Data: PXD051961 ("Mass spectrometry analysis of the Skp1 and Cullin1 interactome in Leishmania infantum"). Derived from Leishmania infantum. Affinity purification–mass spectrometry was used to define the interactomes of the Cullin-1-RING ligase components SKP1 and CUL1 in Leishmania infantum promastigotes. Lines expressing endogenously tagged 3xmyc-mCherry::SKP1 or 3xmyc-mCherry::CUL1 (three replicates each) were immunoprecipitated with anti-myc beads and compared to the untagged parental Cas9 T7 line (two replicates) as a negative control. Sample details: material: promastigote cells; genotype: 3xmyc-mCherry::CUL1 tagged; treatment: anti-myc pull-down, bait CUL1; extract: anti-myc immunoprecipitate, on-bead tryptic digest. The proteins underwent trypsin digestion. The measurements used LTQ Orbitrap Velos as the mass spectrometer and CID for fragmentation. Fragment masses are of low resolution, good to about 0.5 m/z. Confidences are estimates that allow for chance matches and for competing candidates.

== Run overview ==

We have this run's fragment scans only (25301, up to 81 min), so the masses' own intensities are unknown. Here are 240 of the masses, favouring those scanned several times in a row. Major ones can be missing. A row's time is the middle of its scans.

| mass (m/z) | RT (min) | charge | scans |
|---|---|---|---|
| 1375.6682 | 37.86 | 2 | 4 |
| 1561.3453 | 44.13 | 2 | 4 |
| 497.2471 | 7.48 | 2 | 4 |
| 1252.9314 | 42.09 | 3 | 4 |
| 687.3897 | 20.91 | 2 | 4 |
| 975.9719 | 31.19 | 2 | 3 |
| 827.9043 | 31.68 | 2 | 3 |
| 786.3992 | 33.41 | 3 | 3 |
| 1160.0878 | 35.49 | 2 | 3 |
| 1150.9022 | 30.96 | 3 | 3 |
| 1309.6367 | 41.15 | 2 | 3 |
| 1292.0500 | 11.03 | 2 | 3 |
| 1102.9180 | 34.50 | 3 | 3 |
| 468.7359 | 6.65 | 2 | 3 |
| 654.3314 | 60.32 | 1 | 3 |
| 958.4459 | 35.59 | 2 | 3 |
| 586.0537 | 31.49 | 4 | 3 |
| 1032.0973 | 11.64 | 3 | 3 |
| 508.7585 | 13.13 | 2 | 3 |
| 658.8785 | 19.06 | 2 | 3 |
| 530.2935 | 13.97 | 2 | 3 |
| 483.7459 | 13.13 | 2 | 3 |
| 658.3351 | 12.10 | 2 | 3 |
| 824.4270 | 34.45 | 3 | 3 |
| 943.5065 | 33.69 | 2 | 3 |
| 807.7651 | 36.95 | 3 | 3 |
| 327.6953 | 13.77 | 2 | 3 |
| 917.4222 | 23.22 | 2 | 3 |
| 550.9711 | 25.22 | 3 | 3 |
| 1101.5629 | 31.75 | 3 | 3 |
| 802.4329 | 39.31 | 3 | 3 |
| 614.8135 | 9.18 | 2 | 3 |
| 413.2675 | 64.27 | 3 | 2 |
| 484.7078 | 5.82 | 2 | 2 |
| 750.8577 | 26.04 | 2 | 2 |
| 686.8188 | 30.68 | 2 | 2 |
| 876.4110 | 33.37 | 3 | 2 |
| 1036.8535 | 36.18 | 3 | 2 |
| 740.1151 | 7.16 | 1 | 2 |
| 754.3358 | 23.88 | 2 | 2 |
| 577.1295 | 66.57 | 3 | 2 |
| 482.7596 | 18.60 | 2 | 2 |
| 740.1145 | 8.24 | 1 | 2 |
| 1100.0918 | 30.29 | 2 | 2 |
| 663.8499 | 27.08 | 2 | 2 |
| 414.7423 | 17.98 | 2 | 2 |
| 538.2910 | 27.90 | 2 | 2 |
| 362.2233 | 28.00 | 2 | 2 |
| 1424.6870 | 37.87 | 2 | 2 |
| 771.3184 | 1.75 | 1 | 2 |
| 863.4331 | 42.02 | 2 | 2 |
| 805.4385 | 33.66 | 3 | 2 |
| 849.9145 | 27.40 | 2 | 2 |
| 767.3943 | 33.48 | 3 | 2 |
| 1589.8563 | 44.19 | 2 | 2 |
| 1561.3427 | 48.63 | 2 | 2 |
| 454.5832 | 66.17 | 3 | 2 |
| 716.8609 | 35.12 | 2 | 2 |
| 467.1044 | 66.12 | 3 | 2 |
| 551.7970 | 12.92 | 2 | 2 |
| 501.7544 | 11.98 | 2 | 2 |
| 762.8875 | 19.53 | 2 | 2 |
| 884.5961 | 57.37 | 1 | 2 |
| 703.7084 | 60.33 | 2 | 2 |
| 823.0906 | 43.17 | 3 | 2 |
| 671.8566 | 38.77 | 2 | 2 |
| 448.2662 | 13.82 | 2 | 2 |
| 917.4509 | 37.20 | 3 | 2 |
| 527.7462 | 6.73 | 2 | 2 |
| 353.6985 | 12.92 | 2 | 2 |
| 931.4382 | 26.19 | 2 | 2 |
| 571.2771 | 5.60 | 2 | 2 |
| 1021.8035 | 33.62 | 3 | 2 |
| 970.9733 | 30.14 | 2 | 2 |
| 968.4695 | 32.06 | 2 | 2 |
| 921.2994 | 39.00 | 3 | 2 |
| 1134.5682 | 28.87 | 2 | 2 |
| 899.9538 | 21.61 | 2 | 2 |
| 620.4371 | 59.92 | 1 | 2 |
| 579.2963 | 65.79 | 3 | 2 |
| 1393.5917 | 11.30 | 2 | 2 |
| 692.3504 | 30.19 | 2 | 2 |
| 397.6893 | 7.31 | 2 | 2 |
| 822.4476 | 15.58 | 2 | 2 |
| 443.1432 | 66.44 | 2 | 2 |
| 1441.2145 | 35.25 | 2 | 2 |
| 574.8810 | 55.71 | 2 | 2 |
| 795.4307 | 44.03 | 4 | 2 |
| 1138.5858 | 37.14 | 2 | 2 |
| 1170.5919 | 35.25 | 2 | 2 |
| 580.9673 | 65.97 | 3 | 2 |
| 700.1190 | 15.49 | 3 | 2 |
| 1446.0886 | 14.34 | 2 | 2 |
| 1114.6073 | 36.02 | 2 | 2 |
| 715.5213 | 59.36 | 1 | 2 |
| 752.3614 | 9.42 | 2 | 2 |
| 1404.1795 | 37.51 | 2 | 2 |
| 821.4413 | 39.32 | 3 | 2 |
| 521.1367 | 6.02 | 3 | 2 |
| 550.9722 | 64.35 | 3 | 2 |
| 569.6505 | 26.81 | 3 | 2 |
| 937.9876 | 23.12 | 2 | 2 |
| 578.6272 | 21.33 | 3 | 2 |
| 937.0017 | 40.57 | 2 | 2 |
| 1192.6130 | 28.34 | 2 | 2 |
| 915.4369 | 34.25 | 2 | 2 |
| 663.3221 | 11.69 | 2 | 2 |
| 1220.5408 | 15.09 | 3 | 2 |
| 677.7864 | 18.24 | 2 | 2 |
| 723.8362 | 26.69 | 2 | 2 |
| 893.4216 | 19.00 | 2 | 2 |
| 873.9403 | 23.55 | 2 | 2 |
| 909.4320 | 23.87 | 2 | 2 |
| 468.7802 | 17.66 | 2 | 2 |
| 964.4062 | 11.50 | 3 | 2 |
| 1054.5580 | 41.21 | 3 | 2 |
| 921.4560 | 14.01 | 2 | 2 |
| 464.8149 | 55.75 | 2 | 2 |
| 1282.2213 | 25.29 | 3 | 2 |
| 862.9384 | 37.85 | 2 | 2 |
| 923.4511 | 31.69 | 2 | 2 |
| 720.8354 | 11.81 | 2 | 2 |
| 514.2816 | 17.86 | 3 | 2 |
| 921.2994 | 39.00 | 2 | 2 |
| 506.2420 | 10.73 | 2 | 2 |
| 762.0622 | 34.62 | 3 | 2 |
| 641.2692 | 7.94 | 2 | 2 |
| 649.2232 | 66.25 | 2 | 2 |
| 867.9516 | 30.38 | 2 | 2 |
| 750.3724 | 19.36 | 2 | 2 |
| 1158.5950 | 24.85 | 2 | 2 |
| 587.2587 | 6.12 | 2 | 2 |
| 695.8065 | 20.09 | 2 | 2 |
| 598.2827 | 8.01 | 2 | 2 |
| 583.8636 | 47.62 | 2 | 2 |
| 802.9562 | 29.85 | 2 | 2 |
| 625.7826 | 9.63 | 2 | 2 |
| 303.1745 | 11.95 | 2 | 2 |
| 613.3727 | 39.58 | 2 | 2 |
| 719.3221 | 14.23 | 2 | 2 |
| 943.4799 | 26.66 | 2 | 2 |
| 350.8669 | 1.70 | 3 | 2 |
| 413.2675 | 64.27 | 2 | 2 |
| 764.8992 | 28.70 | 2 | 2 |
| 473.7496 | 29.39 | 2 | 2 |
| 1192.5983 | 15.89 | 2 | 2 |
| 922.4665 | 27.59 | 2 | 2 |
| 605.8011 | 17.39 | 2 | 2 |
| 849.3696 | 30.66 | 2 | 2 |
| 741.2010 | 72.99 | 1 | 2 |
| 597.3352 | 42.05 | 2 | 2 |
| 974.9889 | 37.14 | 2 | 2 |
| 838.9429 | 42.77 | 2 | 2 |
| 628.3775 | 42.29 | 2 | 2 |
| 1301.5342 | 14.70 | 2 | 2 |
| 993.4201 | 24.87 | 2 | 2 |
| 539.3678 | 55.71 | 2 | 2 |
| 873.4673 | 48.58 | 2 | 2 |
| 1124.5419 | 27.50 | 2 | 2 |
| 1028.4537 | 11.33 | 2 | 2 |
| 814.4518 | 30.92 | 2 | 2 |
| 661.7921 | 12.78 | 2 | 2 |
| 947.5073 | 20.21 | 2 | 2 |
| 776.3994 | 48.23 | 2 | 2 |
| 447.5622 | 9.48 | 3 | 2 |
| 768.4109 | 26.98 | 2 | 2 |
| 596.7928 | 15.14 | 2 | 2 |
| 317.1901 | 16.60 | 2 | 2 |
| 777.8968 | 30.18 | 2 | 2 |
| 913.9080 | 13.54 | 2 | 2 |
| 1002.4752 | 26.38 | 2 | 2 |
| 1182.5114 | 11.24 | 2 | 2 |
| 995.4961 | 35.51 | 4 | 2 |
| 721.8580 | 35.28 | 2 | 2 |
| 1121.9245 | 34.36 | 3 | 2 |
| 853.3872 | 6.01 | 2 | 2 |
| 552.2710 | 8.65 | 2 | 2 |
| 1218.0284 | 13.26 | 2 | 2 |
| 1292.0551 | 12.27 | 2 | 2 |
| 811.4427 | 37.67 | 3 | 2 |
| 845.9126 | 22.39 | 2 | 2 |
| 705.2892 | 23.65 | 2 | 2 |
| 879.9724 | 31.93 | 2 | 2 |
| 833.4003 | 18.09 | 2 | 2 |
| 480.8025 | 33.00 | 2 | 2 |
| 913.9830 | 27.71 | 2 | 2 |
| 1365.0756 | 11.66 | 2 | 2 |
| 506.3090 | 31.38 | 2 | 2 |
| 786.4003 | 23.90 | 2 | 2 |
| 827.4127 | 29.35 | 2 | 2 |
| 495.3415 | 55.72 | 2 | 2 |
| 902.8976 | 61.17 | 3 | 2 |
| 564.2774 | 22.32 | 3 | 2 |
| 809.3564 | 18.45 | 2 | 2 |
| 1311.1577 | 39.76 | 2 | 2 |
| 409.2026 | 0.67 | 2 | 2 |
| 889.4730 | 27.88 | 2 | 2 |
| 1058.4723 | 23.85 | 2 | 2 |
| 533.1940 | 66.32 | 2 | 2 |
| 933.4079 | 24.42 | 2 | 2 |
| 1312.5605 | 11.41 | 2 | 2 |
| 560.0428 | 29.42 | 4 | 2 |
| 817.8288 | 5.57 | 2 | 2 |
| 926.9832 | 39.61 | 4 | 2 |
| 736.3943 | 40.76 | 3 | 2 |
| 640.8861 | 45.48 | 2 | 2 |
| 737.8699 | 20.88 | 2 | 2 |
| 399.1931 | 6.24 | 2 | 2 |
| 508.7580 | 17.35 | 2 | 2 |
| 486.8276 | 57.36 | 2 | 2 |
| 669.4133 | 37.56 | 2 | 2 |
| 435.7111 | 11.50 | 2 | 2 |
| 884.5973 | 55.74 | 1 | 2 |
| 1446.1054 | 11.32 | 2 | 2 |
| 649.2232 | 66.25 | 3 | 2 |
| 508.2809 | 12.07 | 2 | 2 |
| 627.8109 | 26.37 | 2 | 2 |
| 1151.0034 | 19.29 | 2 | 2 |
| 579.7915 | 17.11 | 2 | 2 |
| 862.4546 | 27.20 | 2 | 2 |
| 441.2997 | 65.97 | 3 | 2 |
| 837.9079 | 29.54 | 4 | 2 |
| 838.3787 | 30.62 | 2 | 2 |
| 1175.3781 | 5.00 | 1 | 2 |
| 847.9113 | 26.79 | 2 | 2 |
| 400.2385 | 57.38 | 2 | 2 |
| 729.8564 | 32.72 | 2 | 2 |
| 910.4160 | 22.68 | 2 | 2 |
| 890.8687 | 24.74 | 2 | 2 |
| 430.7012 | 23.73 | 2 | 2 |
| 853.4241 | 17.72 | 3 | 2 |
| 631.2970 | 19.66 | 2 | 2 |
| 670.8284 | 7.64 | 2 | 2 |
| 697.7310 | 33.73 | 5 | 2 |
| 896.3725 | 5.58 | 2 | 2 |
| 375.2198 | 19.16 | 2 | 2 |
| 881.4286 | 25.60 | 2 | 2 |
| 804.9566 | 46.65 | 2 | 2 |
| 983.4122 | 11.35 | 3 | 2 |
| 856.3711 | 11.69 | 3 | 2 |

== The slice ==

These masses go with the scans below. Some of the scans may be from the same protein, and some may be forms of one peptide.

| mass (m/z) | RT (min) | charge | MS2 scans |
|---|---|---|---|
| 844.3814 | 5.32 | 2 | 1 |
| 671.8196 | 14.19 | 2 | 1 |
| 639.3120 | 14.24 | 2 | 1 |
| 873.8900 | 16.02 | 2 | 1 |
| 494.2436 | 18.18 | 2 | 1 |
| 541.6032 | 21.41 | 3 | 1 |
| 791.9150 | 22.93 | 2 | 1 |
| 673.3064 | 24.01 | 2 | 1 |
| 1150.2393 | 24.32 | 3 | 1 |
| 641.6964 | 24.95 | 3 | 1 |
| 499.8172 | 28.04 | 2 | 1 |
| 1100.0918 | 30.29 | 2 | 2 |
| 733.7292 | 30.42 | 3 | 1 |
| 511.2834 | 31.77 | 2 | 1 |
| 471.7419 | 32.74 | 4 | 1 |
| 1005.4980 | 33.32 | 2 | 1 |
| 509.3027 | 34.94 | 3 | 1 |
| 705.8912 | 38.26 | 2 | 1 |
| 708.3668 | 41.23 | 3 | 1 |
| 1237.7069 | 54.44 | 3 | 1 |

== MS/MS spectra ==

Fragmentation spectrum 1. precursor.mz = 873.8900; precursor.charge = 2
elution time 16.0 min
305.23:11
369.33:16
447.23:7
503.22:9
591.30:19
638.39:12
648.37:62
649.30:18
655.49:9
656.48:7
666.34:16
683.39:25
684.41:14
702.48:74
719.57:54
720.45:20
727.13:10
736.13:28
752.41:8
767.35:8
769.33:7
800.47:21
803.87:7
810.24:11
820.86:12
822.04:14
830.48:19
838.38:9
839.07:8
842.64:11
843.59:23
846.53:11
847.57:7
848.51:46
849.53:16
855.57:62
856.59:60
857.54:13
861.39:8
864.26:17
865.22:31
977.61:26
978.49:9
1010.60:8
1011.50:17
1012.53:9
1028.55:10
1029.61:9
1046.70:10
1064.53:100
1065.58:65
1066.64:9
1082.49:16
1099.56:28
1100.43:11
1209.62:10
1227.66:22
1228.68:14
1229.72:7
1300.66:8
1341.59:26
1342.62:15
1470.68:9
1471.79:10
Peptide: YLENYSEEAGGSAASAK
Match probability: 0.90
Marked peaks:
305.23  y3
447.23  y5
503.22  b4-NH3
591.30  y7
648.37  y8
649.30  y8 M+1
666.34  b5-NH3
683.39  b5
684.41  b5 M+1
719.57  y9
720.45  y9 M+1
736.13  y15++
752.41  b6-H2O
830.48  y10-H2O
848.51  y10
849.53  y10 M+1
865.22  p-H2O++
977.61  y11
978.49  y11 M+1
1011.50  b8-NH3
1012.53  b8-NH3 M+1
1028.55  b8
1029.61  b8 M+1
1064.53  y12
1065.58  y12 M+1
1082.49  b9-NH3
1099.56  b9
1100.43  b9 M+1
1209.62  y13-H2O
1227.66  y13
1228.68  y13 M+1
1300.66  b12
1341.59  y14
1342.62  y14 M+1
1470.68  y15

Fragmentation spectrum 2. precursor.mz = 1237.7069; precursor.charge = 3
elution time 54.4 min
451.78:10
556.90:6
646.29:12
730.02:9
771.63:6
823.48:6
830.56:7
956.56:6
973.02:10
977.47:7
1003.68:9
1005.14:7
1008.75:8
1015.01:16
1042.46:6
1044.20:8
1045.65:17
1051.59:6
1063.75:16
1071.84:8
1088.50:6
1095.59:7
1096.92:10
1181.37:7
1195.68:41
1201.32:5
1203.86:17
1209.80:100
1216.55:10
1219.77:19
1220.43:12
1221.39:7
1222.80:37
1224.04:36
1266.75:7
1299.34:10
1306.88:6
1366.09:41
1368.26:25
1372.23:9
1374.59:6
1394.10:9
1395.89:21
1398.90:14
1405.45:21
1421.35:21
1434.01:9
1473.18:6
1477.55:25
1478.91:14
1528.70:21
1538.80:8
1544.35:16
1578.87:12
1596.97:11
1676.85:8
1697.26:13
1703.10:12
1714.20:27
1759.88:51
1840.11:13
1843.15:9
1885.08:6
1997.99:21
Peptide: AAAKPAAPAAVSGDIYNVVLKPGPVYKSVSDTALLKK via the M+1 peak
Match probability: 0.60
Marked peaks:
646.29  b15++
956.56  y9-H2O
973.02  y18++
1045.65  b13-H2O
1063.75  b13
1071.84  y20++
1201.32  y22-H2O++
1209.80  y22++
1266.75  y23++
1703.10  y16

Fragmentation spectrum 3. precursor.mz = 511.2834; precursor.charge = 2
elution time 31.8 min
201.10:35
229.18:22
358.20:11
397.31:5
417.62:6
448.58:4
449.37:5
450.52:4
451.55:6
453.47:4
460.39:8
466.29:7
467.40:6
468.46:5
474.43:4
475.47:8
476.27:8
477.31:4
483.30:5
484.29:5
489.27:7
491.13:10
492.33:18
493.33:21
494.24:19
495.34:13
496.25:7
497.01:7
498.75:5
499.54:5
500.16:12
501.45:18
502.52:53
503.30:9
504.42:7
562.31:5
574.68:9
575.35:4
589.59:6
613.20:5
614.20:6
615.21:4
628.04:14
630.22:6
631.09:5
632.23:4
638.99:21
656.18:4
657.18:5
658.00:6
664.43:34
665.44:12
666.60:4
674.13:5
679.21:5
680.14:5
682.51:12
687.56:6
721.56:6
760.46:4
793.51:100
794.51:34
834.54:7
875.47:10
Peptide: DIEGFSLLK
Match probability: 0.95
Marked peaks:
201.10  a2
229.18  b2
358.20  b3
460.39  y4
502.52  p-H2O++
562.31  b5
664.43  y6
665.44  y6 M+1
793.51  y7
794.51  y7 M+1
875.47  b8

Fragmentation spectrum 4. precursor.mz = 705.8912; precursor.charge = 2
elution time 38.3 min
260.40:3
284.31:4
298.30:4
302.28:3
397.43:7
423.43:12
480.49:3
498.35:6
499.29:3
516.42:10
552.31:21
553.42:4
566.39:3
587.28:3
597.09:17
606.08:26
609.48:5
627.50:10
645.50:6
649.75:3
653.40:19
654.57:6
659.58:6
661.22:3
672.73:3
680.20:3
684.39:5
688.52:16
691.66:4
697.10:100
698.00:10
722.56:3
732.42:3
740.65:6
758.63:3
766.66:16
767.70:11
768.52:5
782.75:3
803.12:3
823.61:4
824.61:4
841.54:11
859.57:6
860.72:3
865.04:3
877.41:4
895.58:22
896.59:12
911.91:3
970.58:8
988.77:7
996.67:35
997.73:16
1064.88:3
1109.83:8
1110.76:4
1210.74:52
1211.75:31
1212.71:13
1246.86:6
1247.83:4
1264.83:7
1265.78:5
Peptide: TVTLTELTEYLK
Match probability: 0.99
Marked peaks:
260.40  y2
284.31  b3-H2O
302.28  b3
397.43  b4-H2O
423.43  y3
498.35  b5-H2O
516.42  b5
552.31  y4
553.42  y4 M+1
597.09  y10-H2O++
606.08  y10++
627.50  b6-H2O
645.50  b6
653.40  y5
654.57  y5 M+1
697.10  p-H2O++
740.65  b7-H2O
758.63  b7
766.66  y6
841.54  b8-H2O
859.57  b8
860.72  b8 M+1
895.58  y7
896.59  y7 M+1
970.58  b9-H2O
988.77  b9
996.67  y8
997.73  y8 M+1
1109.83  y9
1110.76  y9 M+1
1210.74  y10
1211.75  y10 M+1
1246.86  b11-H2O
1247.83  b11-H2O M+1
1264.83  b11
1265.78  b11 M+1

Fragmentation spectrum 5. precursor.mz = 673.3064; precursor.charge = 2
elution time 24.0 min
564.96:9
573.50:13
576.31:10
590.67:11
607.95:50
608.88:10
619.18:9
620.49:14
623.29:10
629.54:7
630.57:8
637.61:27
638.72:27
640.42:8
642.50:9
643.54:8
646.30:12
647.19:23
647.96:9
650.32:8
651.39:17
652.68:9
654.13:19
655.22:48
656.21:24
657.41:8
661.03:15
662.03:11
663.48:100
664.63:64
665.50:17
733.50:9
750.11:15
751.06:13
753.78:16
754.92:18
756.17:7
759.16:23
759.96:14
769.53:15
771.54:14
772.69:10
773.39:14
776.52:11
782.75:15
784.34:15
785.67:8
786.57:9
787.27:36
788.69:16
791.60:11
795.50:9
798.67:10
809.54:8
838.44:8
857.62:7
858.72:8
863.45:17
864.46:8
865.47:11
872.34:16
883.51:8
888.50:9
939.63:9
Peptide: DYGFSLSDASQR
Match probability: 0.90
Marked peaks:
576.31  y5
663.48  y6
776.52  y7
863.45  y8
864.46  y8 M+1

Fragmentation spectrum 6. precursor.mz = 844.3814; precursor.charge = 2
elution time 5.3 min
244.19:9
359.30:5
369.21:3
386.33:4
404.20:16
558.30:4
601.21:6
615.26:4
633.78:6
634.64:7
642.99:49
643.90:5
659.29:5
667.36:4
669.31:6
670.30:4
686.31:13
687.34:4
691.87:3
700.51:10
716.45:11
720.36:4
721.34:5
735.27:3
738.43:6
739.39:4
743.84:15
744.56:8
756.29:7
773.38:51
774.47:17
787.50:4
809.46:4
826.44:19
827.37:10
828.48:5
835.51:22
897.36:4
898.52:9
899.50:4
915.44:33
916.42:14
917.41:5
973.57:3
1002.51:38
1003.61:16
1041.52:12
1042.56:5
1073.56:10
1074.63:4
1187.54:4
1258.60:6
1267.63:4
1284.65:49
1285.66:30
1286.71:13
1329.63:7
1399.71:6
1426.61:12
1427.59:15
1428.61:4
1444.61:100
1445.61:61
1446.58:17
Peptide: NSSDPNASAAGGTQADPK
Match probability: 0.99
Marked peaks:
244.19  y2
359.30  y3
404.20  b4
558.30  y5
615.26  b6
642.99  y14++
659.29  y6
669.31  b7-NH3
686.31  b7
687.34  b7 M+1
700.51  y15++
716.45  y7
743.84  y16++
756.29  b8-NH3
773.38  y8 or b8
787.50  y17++
826.44  y9-H2O or b9-H2O
835.51  p-H2O++
897.36  b10-H2O
898.52  y10-NH3 or b10-NH3
915.44  y10
916.42  y10 M+1
1002.51  y11
1003.61  y11 M+1
1073.56  y12
1074.63  y12 M+1
1187.54  y13
1258.60  b14
1267.63  y14-NH3
1284.65  y14
1285.66  y14 M+1
1329.63  b15
1399.71  y15
1426.61  b16-H2O
1427.59  b16-NH3
1428.61  b16-NH3 M+1
1444.61  b16
1445.61  b16 M+1

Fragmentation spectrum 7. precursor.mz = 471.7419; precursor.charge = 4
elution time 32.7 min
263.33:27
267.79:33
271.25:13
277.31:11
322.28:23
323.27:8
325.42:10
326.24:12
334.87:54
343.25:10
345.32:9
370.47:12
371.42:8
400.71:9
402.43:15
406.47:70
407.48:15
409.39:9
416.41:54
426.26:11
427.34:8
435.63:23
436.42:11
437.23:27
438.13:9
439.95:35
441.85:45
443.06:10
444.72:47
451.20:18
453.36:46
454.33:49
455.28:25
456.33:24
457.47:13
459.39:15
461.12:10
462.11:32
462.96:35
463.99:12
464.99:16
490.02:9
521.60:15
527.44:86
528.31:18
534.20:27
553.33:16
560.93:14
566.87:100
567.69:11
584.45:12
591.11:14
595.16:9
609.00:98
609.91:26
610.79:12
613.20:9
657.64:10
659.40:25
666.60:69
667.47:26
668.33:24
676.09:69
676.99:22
Peptide: GERPLDYFKPFPDFR
Match probability: 0.99
Marked peaks:
267.79  y4++
322.28  y2
334.87  b6++
343.25  b3
406.47  y9+++
416.41  b7++
437.23  y3
438.13  y3 M+1
444.72  y10+++ or y7-H2O++
527.44  y8++
534.20  y4
553.33  b5
566.87  y13+++
609.00  y9++
666.60  y10++
676.09  b11++

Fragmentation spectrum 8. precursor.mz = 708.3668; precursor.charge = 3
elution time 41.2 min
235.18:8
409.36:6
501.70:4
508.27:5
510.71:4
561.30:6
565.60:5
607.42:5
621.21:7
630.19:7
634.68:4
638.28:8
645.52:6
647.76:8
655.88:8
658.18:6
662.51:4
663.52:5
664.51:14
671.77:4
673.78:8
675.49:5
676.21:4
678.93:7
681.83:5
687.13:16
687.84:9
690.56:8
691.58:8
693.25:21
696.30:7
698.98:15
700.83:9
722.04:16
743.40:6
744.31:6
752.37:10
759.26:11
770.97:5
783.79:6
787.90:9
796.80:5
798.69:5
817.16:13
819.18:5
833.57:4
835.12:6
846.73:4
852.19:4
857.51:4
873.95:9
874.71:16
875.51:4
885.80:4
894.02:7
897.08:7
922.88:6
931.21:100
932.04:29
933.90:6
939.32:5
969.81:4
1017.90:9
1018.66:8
Peptide: VYNNFNMYLTLLEVPHR
Match probability: 0.99
Marked peaks:
235.18  a2
409.36  y3
508.27  y4
638.28  b5
743.40  y12++
752.37  b6
817.16  y13++
873.95  y14++
931.21  y15++

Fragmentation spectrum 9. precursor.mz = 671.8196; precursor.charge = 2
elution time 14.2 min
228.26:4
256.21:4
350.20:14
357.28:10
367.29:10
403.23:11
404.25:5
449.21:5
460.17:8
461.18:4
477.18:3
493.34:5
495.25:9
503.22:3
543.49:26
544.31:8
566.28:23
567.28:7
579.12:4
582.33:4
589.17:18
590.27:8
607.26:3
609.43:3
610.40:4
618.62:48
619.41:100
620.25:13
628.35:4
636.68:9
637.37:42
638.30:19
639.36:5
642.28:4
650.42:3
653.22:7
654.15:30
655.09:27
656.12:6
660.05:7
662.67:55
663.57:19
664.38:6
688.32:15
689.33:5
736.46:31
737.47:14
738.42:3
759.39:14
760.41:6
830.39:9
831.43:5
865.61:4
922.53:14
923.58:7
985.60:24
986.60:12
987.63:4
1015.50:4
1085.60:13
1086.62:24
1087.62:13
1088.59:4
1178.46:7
Peptide: EQYGEVAAQGYK
Match probability: 0.99
Marked peaks:
350.20  y3-NH3
367.29  y3
403.23  b3-H2O
460.17  b4-H2O
495.25  y4
543.49  y10++
566.28  y5
567.28  y5 M+1
589.17  b5-H2O
607.26  b5
637.37  y6
638.30  y6 M+1
662.67  p-H2O++
688.32  b6-H2O
736.46  y7
737.47  y7 M+1
759.39  b7-H2O
830.39  b8-H2O
865.61  y8
922.53  y9
923.58  y9 M+1
1015.50  b10-H2O
1085.60  y10

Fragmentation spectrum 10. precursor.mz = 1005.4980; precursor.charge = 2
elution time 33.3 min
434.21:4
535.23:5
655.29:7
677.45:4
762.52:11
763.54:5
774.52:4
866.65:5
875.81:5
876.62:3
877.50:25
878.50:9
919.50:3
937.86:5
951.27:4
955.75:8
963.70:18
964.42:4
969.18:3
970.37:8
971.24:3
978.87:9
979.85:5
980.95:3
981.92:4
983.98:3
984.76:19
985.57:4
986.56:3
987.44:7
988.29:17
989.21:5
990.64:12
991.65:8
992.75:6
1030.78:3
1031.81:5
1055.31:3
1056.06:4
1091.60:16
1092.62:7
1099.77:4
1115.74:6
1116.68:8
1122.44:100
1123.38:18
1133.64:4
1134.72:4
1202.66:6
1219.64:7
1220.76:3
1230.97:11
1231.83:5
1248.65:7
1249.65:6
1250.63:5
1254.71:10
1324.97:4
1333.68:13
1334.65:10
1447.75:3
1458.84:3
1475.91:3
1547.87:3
Peptide: LFSDTLNQTIDGGITDATK
Match probability: 0.90
Marked peaks:
434.21  y4
535.23  y5
677.45  b6
762.52  y8
877.50  y9
878.50  y9 M+1
919.50  b8
990.64  y10
991.65  y10 M+1
1091.60  y11
1092.62  y11 M+1
1115.74  b10-H2O
1116.68  b10-NH3
1133.64  b10
1202.66  y12-NH3
1219.64  y12
1220.76  y12 M+1
1248.65  b11
1249.65  b11 M+1
1333.68  y13
1334.65  y13 M+1
1447.75  a14
1458.84  b14-NH3
1475.91  b14
1547.87  y15

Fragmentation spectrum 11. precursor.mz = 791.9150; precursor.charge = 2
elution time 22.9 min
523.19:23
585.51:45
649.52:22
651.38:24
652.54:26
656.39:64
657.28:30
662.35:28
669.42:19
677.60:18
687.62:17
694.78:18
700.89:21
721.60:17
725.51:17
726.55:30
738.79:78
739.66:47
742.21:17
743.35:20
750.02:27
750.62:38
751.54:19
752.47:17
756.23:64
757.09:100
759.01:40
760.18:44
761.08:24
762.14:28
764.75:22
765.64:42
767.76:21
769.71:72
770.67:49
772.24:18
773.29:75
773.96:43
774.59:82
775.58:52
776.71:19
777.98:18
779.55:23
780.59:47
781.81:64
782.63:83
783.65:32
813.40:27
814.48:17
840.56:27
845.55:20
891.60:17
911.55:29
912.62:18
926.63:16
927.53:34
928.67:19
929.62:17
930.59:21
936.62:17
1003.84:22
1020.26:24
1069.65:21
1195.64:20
Peptide: EQNAASAAALPAEALR
Match probability: 0.90
Marked peaks:
656.39  y6
657.28  y6 M+1
743.35  b8
769.71  y7
782.63  p-H2O++
840.56  y8
911.55  y9
912.62  y9 M+1
927.53  b10
928.67  b10 M+1
1069.65  y11

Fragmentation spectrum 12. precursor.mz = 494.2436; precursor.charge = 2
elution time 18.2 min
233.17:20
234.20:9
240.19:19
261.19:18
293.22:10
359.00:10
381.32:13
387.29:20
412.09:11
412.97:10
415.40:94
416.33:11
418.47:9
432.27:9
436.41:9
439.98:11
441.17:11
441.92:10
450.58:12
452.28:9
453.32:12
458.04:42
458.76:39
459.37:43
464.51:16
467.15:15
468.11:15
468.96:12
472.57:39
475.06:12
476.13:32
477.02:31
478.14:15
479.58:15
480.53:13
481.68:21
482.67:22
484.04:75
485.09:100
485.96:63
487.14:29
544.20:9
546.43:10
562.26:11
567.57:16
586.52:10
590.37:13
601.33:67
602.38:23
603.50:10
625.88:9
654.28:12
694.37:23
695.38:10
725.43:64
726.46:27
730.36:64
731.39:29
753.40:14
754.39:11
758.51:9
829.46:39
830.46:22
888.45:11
Peptide: ASVEGYFSK
Match probability: 0.99
Marked peaks:
240.19  b3-H2O
381.32  y3
387.29  b4
415.40  y7++
458.76  y8++
485.09  p-H2O++
544.20  y4
601.33  y5
602.38  y5 M+1
730.36  y6
731.39  y6 M+1
829.46  y7
830.46  y7 M+1

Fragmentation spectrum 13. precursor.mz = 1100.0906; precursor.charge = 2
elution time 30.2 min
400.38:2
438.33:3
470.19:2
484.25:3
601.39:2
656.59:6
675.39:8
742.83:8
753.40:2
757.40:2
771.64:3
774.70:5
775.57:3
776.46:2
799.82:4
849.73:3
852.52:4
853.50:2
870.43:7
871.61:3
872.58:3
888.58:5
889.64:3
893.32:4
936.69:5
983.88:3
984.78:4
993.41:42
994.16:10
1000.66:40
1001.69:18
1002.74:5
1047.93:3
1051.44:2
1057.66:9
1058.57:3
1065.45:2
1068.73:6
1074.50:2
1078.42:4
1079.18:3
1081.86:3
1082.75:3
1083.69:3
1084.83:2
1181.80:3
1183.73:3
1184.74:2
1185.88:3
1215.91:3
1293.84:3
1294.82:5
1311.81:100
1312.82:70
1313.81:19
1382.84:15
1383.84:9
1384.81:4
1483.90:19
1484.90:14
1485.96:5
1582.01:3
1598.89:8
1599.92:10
Peptide: VDISSVDTAPITPEVFQRPK
Match probability: 0.99
Marked peaks:
400.38  y3
484.25  b5-H2O
601.39  b6
656.59  y11++
675.39  y5
742.83  y13++
849.73  y15++
870.43  b9-H2O
871.61  b9-H2O M+1
888.58  b9
889.64  b9 M+1
936.69  y17++
993.41  y18++
1000.66  y8
1001.69  y8 M+1
1181.80  b12-H2O
1293.84  y11-H2O
1294.82  y11-NH3
1311.81  y11
1312.82  y11 M+1
1382.84  y12
1383.84  y12 M+1
1483.90  y13
1484.90  y13 M+1
1598.89  y14

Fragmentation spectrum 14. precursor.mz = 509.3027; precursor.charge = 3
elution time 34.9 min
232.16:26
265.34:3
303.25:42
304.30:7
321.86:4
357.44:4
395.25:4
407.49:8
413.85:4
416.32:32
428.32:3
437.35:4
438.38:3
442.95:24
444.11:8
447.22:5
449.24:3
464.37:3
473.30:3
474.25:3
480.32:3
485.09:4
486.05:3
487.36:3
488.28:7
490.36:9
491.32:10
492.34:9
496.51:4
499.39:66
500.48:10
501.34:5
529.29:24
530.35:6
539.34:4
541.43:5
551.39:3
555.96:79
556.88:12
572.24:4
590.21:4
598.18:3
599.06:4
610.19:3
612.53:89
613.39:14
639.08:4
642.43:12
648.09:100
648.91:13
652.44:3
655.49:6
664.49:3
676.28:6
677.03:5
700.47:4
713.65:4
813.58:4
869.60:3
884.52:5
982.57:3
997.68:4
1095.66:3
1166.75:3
Peptide: KSC[+57.0215]APGVIAIILAGR
Match probability: 0.99
Marked peaks:
232.16  y2
303.25  y3
357.44  y7++
407.49  b8++
413.85  y8++
416.32  y4
442.95  b9++
447.22  b4
490.36  b10-H2O++
499.39  b10++
529.29  y5
530.35  y5 M+1
555.96  b11++
612.53  b12++
642.43  y6
648.09  b13++
700.47  b7
813.58  b8
884.52  b9
982.57  y10
997.68  b10

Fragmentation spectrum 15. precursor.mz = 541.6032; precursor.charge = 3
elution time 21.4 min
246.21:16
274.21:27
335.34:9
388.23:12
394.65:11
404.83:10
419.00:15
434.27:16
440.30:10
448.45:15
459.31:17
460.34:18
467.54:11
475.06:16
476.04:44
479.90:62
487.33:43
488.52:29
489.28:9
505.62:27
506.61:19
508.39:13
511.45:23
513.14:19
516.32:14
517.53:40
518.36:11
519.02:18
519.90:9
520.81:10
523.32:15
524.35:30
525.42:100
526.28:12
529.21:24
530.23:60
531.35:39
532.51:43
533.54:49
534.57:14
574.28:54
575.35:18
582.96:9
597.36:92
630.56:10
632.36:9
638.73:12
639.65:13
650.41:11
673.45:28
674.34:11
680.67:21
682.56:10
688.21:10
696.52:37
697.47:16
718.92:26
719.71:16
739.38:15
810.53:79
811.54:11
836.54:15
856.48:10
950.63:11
Peptide: SHSVYVYNVNLDGR
Match probability: 0.95
Marked peaks:
419.00  b7++
460.34  y4
476.04  y8++ or b8++
525.42  y9++ or b9++
574.28  y5 or b5
673.45  y6 or b6
696.52  b12++
836.54  b7
950.63  y8 or b8

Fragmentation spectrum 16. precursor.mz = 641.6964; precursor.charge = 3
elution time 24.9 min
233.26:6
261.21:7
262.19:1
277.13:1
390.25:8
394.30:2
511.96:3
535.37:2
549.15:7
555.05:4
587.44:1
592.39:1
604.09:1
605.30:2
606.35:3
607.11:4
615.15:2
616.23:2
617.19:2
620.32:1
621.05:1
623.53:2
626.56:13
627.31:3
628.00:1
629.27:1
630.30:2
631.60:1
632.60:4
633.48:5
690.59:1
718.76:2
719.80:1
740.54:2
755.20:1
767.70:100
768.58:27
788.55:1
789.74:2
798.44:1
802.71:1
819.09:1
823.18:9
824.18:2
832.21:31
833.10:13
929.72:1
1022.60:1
Peptide: LFEPGKPPQQGQVSGLLK
Match probability: 0.90
Marked peaks:
233.26  a2
261.21  b2
390.25  b3
555.05  y16+++
626.56  y12++
767.70  y15++
823.18  y16-H2O++
832.21  y16++

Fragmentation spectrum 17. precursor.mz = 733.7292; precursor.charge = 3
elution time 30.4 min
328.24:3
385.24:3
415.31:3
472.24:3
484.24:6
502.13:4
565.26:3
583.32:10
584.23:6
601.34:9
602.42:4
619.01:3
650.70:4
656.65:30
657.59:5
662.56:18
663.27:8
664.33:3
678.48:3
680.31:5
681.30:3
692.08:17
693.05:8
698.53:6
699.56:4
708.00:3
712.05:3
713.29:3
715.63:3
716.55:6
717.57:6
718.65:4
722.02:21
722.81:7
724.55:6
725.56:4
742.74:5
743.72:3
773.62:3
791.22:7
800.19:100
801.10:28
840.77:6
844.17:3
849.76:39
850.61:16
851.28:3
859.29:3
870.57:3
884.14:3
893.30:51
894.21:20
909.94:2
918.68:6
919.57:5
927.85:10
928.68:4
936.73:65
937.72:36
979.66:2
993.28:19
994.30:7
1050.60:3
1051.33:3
Same neutral mass as scan 13, in a different charge state and at about the same time. The peaks in common include that scan's b6, y11++, y15++, y17++ and y18++.
Peptide: VDISSVDTAPITPEVFQRPK
Match probability: 0.90
Marked peaks:
328.24  b3
415.31  b4
502.13  b5
583.32  b6-H2O
601.34  b6
602.42  b6 M+1
656.65  y11++
662.56  y18+++
692.08  y12++
800.19  y14++
849.76  y15++
893.30  y16++
927.85  y17-H2O++ or y17-NH3++
936.73  y17++
993.28  y18++
1050.60  y19++

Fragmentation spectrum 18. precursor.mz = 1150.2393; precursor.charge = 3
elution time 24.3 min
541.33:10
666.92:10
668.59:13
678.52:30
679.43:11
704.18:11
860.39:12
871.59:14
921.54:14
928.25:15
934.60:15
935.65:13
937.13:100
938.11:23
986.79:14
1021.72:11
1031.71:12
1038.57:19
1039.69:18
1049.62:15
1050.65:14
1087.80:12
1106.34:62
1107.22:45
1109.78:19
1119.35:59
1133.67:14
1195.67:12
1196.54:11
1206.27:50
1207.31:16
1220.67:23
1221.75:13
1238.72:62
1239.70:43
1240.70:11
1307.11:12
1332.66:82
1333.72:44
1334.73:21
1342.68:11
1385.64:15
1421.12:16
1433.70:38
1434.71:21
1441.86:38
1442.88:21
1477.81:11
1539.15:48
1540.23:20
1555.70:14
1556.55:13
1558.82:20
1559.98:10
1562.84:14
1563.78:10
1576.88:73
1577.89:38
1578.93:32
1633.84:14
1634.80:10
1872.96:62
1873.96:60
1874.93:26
Peptide: LPEPTAASATVAEPAAVPAAAETPADDAGQPHAPEK
Match probability: 0.90
Marked peaks:
666.92  y13++
668.59  b14++
678.52  y6
679.43  y6 M+1
921.54  b10-H2O
934.60  y9
937.13  y19++
986.79  y20++
1038.57  b11
1049.62  y10
1106.34  y23++
1109.78  b12
1206.27  y25++
1220.67  b13-H2O
1221.75  b13-H2O M+1
1238.72  b13
1239.70  b13 M+1
1332.66  y13
1333.72  y13 M+1
1421.12  y30++
1433.70  y14
1434.71  y14 M+1
1477.81  b16
1539.15  b33++
1555.70  y33++
1558.82  b17-H2O
1559.98  b17-H2O M+1
1562.84  y15
1563.78  y15 M+1
1576.88  b17
1577.89  b17 M+1
1633.84  y16
1634.80  y16 M+1
1872.96  y19
1873.96  y19 M+1

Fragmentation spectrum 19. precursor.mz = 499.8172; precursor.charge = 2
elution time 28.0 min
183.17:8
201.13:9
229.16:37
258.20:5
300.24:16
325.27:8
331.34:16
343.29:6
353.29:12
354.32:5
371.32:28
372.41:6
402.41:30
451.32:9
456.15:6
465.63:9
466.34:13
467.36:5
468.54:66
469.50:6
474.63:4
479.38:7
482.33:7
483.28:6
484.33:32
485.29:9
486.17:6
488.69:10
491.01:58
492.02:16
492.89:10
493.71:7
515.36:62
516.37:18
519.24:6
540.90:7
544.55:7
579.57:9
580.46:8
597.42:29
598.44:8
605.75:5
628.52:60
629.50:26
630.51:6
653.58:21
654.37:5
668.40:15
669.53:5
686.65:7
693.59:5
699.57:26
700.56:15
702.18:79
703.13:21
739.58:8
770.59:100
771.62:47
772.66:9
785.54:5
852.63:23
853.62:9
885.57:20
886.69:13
Peptide: IDAALIAAIK
Match probability: 0.99
Marked peaks:
201.13  a2
229.16  b2
258.20  y5++
300.24  b3
331.34  y3
343.29  a4
353.29  b4-H2O
371.32  b4
372.41  b4 M+1
402.41  y4
466.34  b5-H2O
484.33  b5
485.29  b5 M+1
491.01  p-H2O++
515.36  y5
516.37  y5 M+1
597.42  b6
598.44  b6 M+1
628.52  y6
629.50  y6 M+1
668.40  b7
669.53  b7 M+1
699.57  y7
700.56  y7 M+1
739.58  b8
770.59  y8
771.62  y8 M+1
852.63  b9
853.62  b9 M+1
885.57  y9
886.69  y9 M+1

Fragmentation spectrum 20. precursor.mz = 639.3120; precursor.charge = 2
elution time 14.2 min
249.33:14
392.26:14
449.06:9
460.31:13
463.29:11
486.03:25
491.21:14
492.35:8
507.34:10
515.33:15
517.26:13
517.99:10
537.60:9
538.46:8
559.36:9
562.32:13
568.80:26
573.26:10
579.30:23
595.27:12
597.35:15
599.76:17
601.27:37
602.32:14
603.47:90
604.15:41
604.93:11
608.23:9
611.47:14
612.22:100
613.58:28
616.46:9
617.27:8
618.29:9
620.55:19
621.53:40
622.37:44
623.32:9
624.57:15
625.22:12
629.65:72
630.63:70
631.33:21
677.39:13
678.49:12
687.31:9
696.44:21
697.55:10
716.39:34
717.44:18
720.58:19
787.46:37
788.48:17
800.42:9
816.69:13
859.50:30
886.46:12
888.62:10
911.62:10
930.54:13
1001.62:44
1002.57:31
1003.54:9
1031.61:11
Peptide: YIDVADPNNEK
Match probability: 0.90
Marked peaks:
249.33  a2
392.26  b3
463.29  a4
491.21  b4
562.32  b5
601.27  y5
602.32  y5 M+1
677.39  b6
716.39  y6
717.44  y6 M+1
787.46  y7
788.48  y7 M+1
886.46  y8
888.62  b8
1001.62  y9

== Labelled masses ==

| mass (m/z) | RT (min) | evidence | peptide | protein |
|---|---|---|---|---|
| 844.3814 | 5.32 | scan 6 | NSSDPNASAAGGTQADPK | Dynamin-1-like_protein (A0A6L0XJ11) |
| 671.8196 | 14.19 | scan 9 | EQYGEVAAQGYK | Uncharacterized protein (A4I2Z6) |
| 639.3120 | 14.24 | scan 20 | YIDVADPNNEK | Uncharacterized protein (A4I2Z6) |
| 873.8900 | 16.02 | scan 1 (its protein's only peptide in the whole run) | YLENYSEEAGGSAASAK | Short_chain_dehydrogenase_-_putative (A0A6L0XRI3) (rests on one peptide) |
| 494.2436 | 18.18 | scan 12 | ASVEGYFSK | thioredoxin-dependent peroxiredoxin (A4HWK5) |
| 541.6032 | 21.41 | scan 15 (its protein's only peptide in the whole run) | SHSVYVYNVNLDGR | Hypothetical_protein_-_conserved (A0A6L0WR05) (rests on one peptide) |
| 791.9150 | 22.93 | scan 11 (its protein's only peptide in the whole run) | EQNAASAAALPAEALR | Glycerol_uptake_protein_-_putative (A0A6L0XFU6) (rests on one peptide) |
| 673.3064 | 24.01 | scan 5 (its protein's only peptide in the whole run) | DYGFSLSDASQR | Hypothetical_protein_-_conserved (A0A6L0XHQ8) (rests on one peptide) |
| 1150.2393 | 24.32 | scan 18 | LPEPTAASATVAEPAAVPAAAETPADDAGQPHAPEK | Splicing_factor_ptsr1-like_protein (A0A6L0WKV8) |
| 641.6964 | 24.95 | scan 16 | LFEPGKPPQQGQVSGLLK | NADH-cytochrome b5 reductase (A0A6L0WS38) |
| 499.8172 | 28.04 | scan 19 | IDAALIAAIK | 60S ribosomal protein L6 (A0A6L0WWK5) |
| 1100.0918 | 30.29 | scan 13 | VDISSVDTAPITPEVFQRPK | 60S ribosomal protein L6 (A0A6L0WWK5) |
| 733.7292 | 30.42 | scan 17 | VDISSVDTAPITPEVFQRPK | 60S ribosomal protein L6 (A0A6L0WWK5) |
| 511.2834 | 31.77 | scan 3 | DIEGFSLLK | Uncharacterized protein (A4I2Z6) |
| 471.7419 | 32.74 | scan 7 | GERPLDYFKPFPDFR | Uncharacterized protein (A4I2Z6) |
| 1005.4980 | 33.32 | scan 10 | LFSDTLNQTIDGGITDATK | Dynamin-1-like_protein (A0A6L0XJ11) |
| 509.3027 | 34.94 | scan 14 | KSC[+57.0215]APGVIAIILAGR | 60S ribosomal protein L6 (A0A6L0WWK5) |
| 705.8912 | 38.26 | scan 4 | TVTLTELTEYLK | Splicing_factor_ptsr1-like_protein (A0A6L0WKV8) |
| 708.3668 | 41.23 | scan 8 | VYNNFNMYLTLLEVPHR | NADH-cytochrome b5 reductase (A0A6L0WS38) |
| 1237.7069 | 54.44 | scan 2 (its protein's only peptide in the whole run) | AAAKPAAPAAVSGDIYNVVLKPGPVYKSVSDTALLKK via the M+1 peak (uncertain) | Dihydrolipoamide_acetyltransferase_precursorlike_ protein (A0A6L0XCE5), if the peptide is right (rests on one peptide) |

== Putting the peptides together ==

- Scans 3, 7, 9 and 20: 4 peptides of Uncharacterized protein (LINJ_27_1800, A4I2Z6). These scans cover residues 604-618, 628-636, 843-854 and 1100-1110 of its 1327 residues.
- Scans 4 and 18: 2 peptides of Splicing_factor_ptsr1-like_protein (LINF_070014900, A0A6L0WKV8). These scans cover residues 39-74 and 89-100 of its 375 residues.
- Scans 6 and 10: 2 peptides of Dynamin-1-like_protein (LINF_290029700, A0A6L0XJ11). These scans cover residues 332-350 and 514-531 of its 700 residues.
- Scans 8 and 16: 2 peptides of NADH-cytochrome b5 reductase (LINF_150005400, A0A6L0WS38). These scans cover residues 190-206 and 250-267 of its 279 residues.
- Scans 13, 14, 17 and 19: 3 peptides of 60S ribosomal protein L6 (LINF_150018200, A0A6L0WWK5). These scans cover residues 31-45, 91-110 and 157-166 of its 195 residues.